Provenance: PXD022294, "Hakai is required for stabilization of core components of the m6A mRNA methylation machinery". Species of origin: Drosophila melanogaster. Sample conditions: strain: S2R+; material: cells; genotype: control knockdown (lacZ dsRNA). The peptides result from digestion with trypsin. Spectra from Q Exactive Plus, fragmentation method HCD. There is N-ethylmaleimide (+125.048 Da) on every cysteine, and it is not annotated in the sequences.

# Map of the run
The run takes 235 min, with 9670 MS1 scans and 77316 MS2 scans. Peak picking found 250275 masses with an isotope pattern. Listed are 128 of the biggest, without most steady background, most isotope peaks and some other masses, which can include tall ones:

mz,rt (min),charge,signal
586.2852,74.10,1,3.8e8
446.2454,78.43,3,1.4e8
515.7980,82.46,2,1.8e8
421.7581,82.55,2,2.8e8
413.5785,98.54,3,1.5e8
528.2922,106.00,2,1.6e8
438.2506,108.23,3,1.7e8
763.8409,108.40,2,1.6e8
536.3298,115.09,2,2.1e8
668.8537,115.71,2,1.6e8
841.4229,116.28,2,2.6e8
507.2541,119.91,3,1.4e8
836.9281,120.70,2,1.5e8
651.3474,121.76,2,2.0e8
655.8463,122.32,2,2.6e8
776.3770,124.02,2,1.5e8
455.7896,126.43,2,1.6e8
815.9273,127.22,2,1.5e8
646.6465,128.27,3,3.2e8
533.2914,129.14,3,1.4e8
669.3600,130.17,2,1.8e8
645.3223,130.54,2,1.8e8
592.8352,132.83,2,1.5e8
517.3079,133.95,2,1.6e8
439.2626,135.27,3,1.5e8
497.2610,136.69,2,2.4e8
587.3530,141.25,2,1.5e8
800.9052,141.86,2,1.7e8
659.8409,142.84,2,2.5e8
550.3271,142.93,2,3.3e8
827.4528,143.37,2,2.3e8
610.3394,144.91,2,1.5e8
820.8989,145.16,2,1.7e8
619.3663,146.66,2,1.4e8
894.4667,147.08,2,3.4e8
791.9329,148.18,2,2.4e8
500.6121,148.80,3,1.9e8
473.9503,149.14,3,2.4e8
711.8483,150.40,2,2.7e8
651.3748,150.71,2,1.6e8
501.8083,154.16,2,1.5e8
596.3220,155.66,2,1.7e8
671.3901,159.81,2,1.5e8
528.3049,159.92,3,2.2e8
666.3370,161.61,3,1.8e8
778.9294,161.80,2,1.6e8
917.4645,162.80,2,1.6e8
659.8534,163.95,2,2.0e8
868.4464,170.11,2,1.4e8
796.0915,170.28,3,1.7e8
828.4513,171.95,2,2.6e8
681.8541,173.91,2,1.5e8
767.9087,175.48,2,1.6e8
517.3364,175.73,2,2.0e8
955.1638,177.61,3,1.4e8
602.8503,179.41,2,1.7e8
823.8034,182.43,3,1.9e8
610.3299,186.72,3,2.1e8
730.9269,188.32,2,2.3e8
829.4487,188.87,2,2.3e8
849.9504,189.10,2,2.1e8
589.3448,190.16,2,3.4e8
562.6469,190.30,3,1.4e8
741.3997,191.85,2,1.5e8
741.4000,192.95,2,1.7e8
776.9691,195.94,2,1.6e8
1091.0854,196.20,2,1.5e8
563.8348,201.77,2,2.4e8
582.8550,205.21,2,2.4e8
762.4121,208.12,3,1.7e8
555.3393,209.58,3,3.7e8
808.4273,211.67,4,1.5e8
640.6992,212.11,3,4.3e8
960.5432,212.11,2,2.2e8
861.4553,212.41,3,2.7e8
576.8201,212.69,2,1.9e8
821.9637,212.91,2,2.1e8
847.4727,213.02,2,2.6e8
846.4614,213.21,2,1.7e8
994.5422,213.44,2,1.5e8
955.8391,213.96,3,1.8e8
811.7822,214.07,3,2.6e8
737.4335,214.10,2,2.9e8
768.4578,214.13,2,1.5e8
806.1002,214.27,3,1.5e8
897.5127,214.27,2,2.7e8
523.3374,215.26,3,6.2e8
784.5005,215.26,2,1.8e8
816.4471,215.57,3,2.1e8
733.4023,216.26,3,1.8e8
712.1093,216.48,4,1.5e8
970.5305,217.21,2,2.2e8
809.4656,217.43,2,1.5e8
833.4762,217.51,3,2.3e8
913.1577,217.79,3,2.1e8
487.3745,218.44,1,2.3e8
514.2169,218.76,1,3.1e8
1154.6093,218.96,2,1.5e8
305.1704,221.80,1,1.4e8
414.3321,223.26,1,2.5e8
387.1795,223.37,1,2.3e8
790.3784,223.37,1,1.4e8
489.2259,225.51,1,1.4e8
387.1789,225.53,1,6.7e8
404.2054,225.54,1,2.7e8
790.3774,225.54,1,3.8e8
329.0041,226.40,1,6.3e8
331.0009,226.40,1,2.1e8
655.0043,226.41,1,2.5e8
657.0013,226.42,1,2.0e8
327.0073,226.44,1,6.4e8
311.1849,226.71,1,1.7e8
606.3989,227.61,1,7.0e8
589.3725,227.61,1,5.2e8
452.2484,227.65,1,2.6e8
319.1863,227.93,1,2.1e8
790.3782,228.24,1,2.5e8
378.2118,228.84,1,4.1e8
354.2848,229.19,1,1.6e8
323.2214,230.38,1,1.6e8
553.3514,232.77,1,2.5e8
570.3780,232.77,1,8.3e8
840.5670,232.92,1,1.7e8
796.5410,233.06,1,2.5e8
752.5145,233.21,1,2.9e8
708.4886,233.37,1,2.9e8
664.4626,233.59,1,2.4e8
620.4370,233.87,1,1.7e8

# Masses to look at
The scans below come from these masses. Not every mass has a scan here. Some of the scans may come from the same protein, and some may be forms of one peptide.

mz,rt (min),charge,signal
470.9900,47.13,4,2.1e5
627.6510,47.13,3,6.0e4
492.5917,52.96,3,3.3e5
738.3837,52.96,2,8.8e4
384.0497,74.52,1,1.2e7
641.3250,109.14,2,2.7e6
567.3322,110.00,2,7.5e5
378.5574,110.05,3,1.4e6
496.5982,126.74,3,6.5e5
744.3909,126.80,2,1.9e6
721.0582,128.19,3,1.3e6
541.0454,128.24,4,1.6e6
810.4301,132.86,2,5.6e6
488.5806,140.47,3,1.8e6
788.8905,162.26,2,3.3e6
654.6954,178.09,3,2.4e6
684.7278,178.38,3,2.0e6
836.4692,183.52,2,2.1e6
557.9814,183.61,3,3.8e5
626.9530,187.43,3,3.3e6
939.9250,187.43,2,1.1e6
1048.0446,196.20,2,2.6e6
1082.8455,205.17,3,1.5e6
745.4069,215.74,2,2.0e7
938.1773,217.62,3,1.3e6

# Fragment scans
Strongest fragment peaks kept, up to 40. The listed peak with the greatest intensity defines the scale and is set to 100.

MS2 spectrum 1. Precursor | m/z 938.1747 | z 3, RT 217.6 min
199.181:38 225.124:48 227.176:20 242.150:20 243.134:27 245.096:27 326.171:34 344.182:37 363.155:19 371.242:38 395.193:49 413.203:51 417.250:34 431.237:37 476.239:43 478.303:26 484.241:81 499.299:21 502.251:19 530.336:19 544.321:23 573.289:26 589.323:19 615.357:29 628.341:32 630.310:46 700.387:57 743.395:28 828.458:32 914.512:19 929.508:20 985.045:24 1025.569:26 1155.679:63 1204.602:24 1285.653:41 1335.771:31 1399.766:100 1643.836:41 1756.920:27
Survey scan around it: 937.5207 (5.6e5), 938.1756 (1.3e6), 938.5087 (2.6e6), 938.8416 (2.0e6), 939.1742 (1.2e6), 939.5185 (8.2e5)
Top candidate: no confident match

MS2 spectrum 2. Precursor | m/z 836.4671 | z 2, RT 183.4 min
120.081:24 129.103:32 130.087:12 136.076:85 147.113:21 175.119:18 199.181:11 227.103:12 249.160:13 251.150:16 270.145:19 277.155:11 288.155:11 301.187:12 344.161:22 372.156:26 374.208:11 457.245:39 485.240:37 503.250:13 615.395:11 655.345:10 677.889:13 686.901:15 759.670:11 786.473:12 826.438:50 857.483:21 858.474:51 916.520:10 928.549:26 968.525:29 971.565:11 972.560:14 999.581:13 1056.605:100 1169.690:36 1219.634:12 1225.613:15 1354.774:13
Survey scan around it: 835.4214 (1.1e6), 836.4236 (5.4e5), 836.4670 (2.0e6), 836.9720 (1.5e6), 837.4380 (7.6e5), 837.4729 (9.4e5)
Top candidate: EPYLIGAAATGTLLGPK 99%
From: Nucleolar protein 6 (Mat89Ba, Q8IH00)
Peak labels:
y1-H2O+	129.10
y1-NH3+	130.09
imm. Y	136.08
y1+	147.11
b2+	227.10
int. YL-CO	249.16
int. YL	277.16
y3+	301.19
b3-H2O+	372.16
int. PYL	374.21
b4-H2O+	485.24
b4+	503.25
b6-H2O+	655.35
y8+	786.47
y10+	928.55
y11+	999.58
y12+	1056.61
y13+	1169.69

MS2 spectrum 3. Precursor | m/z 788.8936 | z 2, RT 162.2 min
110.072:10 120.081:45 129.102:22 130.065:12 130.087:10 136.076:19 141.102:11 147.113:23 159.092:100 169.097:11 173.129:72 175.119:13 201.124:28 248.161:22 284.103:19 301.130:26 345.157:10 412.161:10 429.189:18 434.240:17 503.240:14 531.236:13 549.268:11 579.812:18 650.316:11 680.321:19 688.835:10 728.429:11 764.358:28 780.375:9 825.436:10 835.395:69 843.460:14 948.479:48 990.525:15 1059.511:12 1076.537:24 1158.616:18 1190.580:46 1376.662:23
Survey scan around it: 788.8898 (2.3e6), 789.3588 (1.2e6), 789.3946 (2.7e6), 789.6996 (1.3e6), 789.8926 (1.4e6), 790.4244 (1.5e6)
Top candidate: TVWNQLANTDWTK 99%
From: Nucleolar protein 6 (Mat89Ba, Q8IH00)
Peak labels:
y1-H2O+	129.10
y1-NH3+	130.09
y1+	147.11
imm. W	159.09
a2+	173.13
b2+	201.12
y2+	248.16
int. WN	301.13
int. WNQ	429.19
y3+	434.24
y4+	549.27
y5+	650.32
y11-NH3++	680.32
y11++	688.84
y6+	764.36
p-NH3++	780.38
y7+	835.40
y8+	948.48
y9-NH3+	1059.51
y9+	1076.54
y10+	1190.58
y11+	1376.66

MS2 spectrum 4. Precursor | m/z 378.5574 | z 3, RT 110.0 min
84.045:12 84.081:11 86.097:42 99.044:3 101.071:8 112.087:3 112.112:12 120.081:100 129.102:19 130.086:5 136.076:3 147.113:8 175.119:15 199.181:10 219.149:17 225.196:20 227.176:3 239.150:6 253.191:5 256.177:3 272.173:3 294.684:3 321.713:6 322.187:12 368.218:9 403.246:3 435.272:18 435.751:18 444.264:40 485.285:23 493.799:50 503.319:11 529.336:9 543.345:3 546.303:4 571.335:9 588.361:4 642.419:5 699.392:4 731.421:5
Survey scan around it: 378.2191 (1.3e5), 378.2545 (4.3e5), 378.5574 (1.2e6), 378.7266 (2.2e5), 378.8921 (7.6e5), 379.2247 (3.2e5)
Top candidate: FVRPAQLFR 99%
From: Nucleolar protein 6 (Mat89Ba, Q8IH00)
Peak labels:
imm. Q-NH3	84.05
imm. L/I	86.10
imm. Q	101.07
imm. R-NH3	112.09
imm. F	120.08
y1+	175.12
a2+	219.15
int. VR	256.18
y2+	322.19
b3+	403.25
y3+	435.27
y7-NH3++	435.75
y7++	444.26
y8-NH3++	485.29
y8++	493.80
a5+	543.35
y4-NH3+	546.30
b5+	571.34
b6+	699.39
y6+	731.42

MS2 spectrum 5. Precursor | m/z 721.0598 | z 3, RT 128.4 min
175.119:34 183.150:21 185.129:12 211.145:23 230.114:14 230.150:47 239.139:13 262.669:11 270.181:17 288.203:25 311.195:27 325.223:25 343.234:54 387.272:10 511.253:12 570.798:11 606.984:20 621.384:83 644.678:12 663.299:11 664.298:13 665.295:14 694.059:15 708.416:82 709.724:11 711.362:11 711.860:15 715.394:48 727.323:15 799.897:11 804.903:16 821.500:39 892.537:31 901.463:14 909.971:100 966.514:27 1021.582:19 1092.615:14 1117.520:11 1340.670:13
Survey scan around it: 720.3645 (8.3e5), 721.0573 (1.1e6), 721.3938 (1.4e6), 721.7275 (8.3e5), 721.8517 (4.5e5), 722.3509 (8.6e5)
Top candidate: TKLPLGQDTDAEALSPHVIR 99%
From: Nucleolar protein 6 (Mat89Ba, Q8IH00)
Peak labels:
y1+	175.12
int. LP-CO	183.15
int. AL	185.13
int. LP	211.15
b2+	230.15
y4++	262.67
y2+	288.20
y5++	311.20
b3-H2O+	325.22
b3+	343.23
y3+	387.27
int. PLGQD	511.25
b11++	570.80
y17+++	606.98
y5+	621.38
y18+++	644.68
y6+	708.42
y15++	804.90
y7+	821.50
y8+	892.54
y17-NH3++	901.46
y17++	909.97
y18++	966.51
y9+	1021.58
y10+	1092.62
b13+	1340.67

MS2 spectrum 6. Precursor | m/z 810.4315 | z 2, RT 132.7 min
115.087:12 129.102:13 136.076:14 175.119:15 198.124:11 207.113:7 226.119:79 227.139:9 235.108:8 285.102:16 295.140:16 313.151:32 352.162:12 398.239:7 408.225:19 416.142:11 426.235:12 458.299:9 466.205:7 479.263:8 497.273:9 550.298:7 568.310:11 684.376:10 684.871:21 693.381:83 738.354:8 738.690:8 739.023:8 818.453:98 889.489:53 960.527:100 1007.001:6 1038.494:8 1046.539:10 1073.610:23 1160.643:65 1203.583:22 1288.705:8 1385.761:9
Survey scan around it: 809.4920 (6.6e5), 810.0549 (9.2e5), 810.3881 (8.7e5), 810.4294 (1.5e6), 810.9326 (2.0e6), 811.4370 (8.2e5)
Top candidate: YAPQSIAAPQTGFIR 99%
From: Nucleolar protein 6 (Mat89Ba, Q8IH00)
Peak labels:
imm. Y	136.08
y1+	175.12
int. PQ-CO	198.12
a2+	207.11
int. PQ	226.12
b2+	235.11
int. PQS-H2O	295.14
int. PQS	313.15
int. PQSI	426.24
int. PQSIA	497.27
int. PQSIAA	568.31
y13-H2O++	684.38
y13-NH3++	684.87
y13++	693.38
y7+	818.45
y8+	889.49
y9+	960.53
y10+	1073.61
y11+	1160.64
y12+	1288.71
y13+	1385.76

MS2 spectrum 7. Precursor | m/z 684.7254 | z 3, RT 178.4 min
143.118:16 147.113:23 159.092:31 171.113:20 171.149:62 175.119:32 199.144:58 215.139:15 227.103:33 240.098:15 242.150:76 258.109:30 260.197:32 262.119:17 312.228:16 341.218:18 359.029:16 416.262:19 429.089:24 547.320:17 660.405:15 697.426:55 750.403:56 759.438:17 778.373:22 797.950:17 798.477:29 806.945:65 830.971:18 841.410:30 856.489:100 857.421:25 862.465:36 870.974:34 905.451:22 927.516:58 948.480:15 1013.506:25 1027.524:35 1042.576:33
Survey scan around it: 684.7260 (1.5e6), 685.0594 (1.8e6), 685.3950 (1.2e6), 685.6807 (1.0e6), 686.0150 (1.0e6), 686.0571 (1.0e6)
Top candidate: VVIQLGQSGKWPTELGALR 99%
From: Nucleolar protein 6 (Mat89Ba, Q8IH00)
Peak labels:
int. LG-CO	143.12
imm. W	159.09
int. LG	171.11
a2+	171.15
y1+	175.12
b2+	199.14
int. IQ	242.15
b3+	312.23
int. VIQ	341.22
y4+	416.26
y14++	750.40
y7+	759.44
y15++	806.95
y8+	856.49
y16-NH3++	862.47
y16++	870.97
y17++	927.52
y9+	1042.58

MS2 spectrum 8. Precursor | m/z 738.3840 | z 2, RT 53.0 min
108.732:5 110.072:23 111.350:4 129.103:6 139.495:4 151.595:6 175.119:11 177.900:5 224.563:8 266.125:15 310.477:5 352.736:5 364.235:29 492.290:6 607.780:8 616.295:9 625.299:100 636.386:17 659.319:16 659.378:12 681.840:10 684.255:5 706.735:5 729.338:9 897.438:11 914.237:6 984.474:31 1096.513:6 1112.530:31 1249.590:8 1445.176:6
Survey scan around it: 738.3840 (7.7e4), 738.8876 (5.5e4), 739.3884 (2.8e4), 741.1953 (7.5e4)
Top candidate: ILHQSSSSYQVAR 98%
From: Nucleolar protein 6 (Mat89Ba, Q8IH00)
Peak labels:
imm. H	110.07
y1+	175.12
int. HQ	266.13
b3+	364.24
b4+	492.29
y11-H2O++	616.30
y11++	625.30
y12++	681.84
y8+	897.44
y9+	984.47
y10+	1112.53
y11+	1249.59

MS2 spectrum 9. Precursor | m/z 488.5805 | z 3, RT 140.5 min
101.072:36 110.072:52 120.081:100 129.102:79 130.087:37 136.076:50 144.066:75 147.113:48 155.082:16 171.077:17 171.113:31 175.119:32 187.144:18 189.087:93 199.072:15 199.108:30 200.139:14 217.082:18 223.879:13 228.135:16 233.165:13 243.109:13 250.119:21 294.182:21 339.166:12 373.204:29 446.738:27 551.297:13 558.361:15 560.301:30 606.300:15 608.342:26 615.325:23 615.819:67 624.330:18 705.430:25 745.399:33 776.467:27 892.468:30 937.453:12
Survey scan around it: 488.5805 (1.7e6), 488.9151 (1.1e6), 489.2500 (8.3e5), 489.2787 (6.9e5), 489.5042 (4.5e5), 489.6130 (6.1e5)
Top candidate: DTQNLFHSNLFK 99%
From: Nucleolar protein 6 (Mat89Ba, Q8IH00)
Peak labels:
imm. Q	101.07
imm. H	110.07
imm. F	120.08
y1-H2O+	129.10
y1-NH3+	130.09
y1+	147.11
a2+	189.09
b2-H2O+	199.07
int. NL-CO	200.14
b2+	217.08
int. NL	228.14
int. QN	243.11
y2+	294.18
y6++	373.20
y7++	446.74
y9-H2O++	551.30
y9++	560.30
y5+	608.34
y10-H2O++	615.33
y10-NH3++	615.82
y10++	624.33
y6+	745.40
y7+	892.47

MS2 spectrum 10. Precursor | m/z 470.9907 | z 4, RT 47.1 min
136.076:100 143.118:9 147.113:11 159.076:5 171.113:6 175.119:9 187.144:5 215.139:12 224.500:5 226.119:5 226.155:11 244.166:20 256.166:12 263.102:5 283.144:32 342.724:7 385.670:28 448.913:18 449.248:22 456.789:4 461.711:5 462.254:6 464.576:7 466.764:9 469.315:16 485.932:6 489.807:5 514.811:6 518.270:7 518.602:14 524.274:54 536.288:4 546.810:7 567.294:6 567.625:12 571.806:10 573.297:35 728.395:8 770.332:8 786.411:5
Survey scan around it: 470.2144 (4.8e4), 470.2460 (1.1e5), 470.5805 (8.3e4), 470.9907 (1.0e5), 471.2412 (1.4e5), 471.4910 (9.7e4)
Top candidate: YFDANKAEEESKPKPK 99%
From: Nucleolar protein 6 (Mat89Ba, Q8IH00)
Peak labels:
imm. Y	136.08
y1+	147.11
y2-H2O+	226.16
y2+	244.17
int. FD	263.10
a2+	283.14
y6++	342.72
y12+++	462.25
y4+	469.32
y13+++	485.93
y14+++	524.27
y9++	536.29
y10++	571.81
y15+++	573.30
y13++	728.40

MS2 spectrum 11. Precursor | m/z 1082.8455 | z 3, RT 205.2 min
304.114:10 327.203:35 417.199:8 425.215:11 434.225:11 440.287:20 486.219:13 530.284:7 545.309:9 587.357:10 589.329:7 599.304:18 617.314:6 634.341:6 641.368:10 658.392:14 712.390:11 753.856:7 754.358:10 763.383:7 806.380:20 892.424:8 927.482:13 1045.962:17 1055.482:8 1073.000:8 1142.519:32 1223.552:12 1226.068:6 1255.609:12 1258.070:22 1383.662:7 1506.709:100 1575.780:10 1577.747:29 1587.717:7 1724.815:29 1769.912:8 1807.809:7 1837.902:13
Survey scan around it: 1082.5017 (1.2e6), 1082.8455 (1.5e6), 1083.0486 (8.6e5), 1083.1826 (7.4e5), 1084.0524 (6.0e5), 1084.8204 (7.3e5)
Top candidate: no confident match
Some peaks fit a peptide that may have been co-isolated: NVIIFAPSVEEFGGDVSVER, 2+, precursor 1082.55. Ions: b3+ 327.20, b4+ 440.29, b5+ 587.36, y5+ 589.33, b6+ 658.39, y11+ 1223.55, y14+ 1506.71, y15+ 1577.75, y16+ 1724.82, y17+ 1837.90

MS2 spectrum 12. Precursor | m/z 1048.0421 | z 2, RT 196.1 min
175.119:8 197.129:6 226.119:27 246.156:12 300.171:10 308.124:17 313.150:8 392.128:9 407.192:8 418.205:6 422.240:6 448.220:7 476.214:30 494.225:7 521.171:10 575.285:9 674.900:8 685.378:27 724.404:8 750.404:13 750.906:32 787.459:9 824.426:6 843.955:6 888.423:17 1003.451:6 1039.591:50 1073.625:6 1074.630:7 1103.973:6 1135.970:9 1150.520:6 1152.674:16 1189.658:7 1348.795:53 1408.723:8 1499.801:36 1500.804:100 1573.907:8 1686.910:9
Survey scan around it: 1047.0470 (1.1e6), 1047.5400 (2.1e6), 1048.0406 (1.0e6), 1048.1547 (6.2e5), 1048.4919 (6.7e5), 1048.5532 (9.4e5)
Top candidate: YCEPQPVLPQALLVENR as its M+1 isotope 90%
From: Nucleolar protein 6 (Mat89Ba, Q8IH00)
Peak labels:
y1+	175.12
b2+	392.13
y3+	418.21
int. PQPV	422.24
b3+	521.17
y12++	674.90
y14++	787.46
y9+	1039.59
y10+	1152.67
y12+	1348.80
y14+	1573.91

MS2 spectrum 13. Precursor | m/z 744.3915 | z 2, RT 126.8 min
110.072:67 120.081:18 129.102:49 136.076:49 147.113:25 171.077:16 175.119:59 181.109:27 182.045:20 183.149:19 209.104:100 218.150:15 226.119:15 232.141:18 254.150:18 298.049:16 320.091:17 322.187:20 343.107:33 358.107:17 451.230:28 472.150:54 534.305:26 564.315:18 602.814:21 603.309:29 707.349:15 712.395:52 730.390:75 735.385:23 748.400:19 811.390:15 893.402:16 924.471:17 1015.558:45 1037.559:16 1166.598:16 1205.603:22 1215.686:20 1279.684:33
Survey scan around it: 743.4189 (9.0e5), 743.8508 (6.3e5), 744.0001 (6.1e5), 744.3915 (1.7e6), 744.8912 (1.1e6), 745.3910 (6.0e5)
Top candidate: HALEIIETSLM(ox)SK 99%
From: Nucleolar protein 6 (Mat89Ba, Q8IH00)
Peak labels:
imm. H	110.07
y1-H2O+	129.10
y1+	147.11
a2+	181.11
b2+	209.10
b3+	322.19
b4+	451.23
b5+	564.32
p-CH4SO++	712.40
p-H2O++	735.39
y7+	811.39
y8+	924.47
y9+	1037.56
y10+	1166.60
y11-CH4SO+	1215.69
y11+	1279.68

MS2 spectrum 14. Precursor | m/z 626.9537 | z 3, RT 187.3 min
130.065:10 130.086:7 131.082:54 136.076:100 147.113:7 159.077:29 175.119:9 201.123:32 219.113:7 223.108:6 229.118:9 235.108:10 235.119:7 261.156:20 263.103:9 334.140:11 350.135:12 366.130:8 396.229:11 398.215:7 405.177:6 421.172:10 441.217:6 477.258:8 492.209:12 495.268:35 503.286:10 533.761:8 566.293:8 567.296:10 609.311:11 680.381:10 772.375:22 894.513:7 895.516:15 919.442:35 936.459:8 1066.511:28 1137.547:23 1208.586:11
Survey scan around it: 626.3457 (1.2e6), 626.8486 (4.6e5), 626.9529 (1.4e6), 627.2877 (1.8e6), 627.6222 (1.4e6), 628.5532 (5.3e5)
Top candidate: SAYSDFAAFFYNPHGGK 99%
From: Nucleolar protein 6 (Mat89Ba, Q8IH00)
Peak labels:
y1-NH3+	130.09
y3++	131.08
imm. Y	136.08
y1+	147.11
b2+	159.08
int. FA	219.11
int. AY	235.11
int. PH	235.12
y3+	261.16
int. DF	263.10
int. DFA	334.14
int. SDF	350.14
int. YSD	366.13
y4+	398.22
int. DFAA	405.18
int. SDFA	421.17
y5+	495.27
y9++	533.76
y6+	609.31
y7+	772.38
y8+	919.44
y9+	1066.51
y10+	1137.55
y11+	1208.59

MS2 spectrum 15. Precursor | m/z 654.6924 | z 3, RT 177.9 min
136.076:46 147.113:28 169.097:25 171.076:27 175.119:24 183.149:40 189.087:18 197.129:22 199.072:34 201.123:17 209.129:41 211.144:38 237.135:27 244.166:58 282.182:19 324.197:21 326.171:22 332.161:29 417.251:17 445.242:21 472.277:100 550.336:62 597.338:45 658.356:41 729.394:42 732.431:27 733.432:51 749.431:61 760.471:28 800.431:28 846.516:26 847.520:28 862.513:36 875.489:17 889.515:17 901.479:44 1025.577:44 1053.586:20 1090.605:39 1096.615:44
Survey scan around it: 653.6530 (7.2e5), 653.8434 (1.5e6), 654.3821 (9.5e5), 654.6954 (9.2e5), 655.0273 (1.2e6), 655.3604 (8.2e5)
Top candidate: VHSILPLETATAAWPVEK 99%
From: Nucleolar protein 6 (Mat89Ba, Q8IH00)
Peak labels:
y1+	147.11
b2+	237.14
b6++	324.20
int. PVE	326.17
y4+	472.28
b5+	550.34
y5+	658.36
y6+	729.39
b7+	760.47
y7+	800.43
b8+	889.52
y8+	901.48
Apparently also in the isolation window: LPAYLTVQFVR, 2+, precursor 653.88. Ions: y1+ 175.12, b2+ 211.14, b3+ 282.18, b4+ 445.24, y6+ 749.43, y7+ 862.51, y8+ 1025.58, y9+ 1096.62

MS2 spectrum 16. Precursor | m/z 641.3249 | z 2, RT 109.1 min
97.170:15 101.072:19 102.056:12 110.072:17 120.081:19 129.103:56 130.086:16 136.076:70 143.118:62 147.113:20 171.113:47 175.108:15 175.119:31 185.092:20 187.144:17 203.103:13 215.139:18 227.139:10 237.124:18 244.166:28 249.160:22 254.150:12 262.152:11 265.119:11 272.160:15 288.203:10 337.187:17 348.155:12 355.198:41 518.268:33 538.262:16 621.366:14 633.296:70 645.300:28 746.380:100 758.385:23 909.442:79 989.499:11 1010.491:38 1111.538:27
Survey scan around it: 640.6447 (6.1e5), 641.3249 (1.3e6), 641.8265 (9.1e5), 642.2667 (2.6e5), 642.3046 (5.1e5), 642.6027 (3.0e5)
Top candidate: GITTYIDNAASR 99%
From: Nucleolar protein 6 (Mat89Ba, Q8IH00)
Peak labels:
imm. Y	136.08
a2+	143.12
b2+	171.11
int. TT-CO	175.11
y1+	175.12
int. TT-H2O	185.09
int. IT-CO	187.14
int. TT	203.10
int. IT	215.14
int. TY-CO	237.12
a3+	244.17
b3-H2O+	254.15
y2+	262.15
int. TY	265.12
b3+	272.16
b4-H2O+	355.20
y5+	518.27
y6+	633.30
y7+	746.38
y8+	909.44
y9+	1010.49
y10+	1111.54

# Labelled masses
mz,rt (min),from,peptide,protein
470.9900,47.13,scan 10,YFDANKAEEESKPKPK,Mat89Ba
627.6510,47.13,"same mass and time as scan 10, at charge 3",YFDANKAEEESKPKPK,Mat89Ba
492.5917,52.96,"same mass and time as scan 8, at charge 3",ILHQSSSSYQVAR,Mat89Ba
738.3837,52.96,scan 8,ILHQSSSSYQVAR,Mat89Ba
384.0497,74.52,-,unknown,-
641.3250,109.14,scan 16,GITTYIDNAASR,Mat89Ba
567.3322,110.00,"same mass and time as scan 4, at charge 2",FVRPAQLFR,Mat89Ba
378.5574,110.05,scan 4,FVRPAQLFR,Mat89Ba
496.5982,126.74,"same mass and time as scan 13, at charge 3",HALEIIETSLM(ox)SK,Mat89Ba
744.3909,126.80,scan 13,HALEIIETSLM(ox)SK,Mat89Ba
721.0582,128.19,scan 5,TKLPLGQDTDAEALSPHVIR,Mat89Ba
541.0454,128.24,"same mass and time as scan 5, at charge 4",TKLPLGQDTDAEALSPHVIR,Mat89Ba
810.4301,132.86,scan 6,YAPQSIAAPQTGFIR,Mat89Ba
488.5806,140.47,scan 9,DTQNLFHSNLFK,Mat89Ba
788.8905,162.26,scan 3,TVWNQLANTDWTK,Mat89Ba
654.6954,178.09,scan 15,VHSILPLETATAAWPVEK,Mat89Ba
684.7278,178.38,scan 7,VVIQLGQSGKWPTELGALR,Mat89Ba
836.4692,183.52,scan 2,EPYLIGAAATGTLLGPK,Mat89Ba
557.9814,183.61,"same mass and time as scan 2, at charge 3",EPYLIGAAATGTLLGPK,Mat89Ba
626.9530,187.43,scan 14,SAYSDFAAFFYNPHGGK,Mat89Ba
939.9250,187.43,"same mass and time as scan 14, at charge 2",SAYSDFAAFFYNPHGGK,Mat89Ba
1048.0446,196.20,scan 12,YCEPQPVLPQALLVENR as its M+1 isotope,Mat89Ba
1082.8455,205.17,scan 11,unknown,-
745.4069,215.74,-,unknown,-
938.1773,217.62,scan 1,unknown,-

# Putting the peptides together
- Scans 2, 3, 4, 5, 6, 7, 8, 9, 10, 12, 13, 14, 15 and 16: 14 peptides of Nucleolar protein 6 (Mat89Ba, Q8IH00). These scans cover residues 82-93, 158-174, 364-389, 520-537, 658-677, 708-724, 733-751, 810-821, 885-899, 979-991, 995-1003, 1059-1075 and 1149-1164 of its 1193 residues.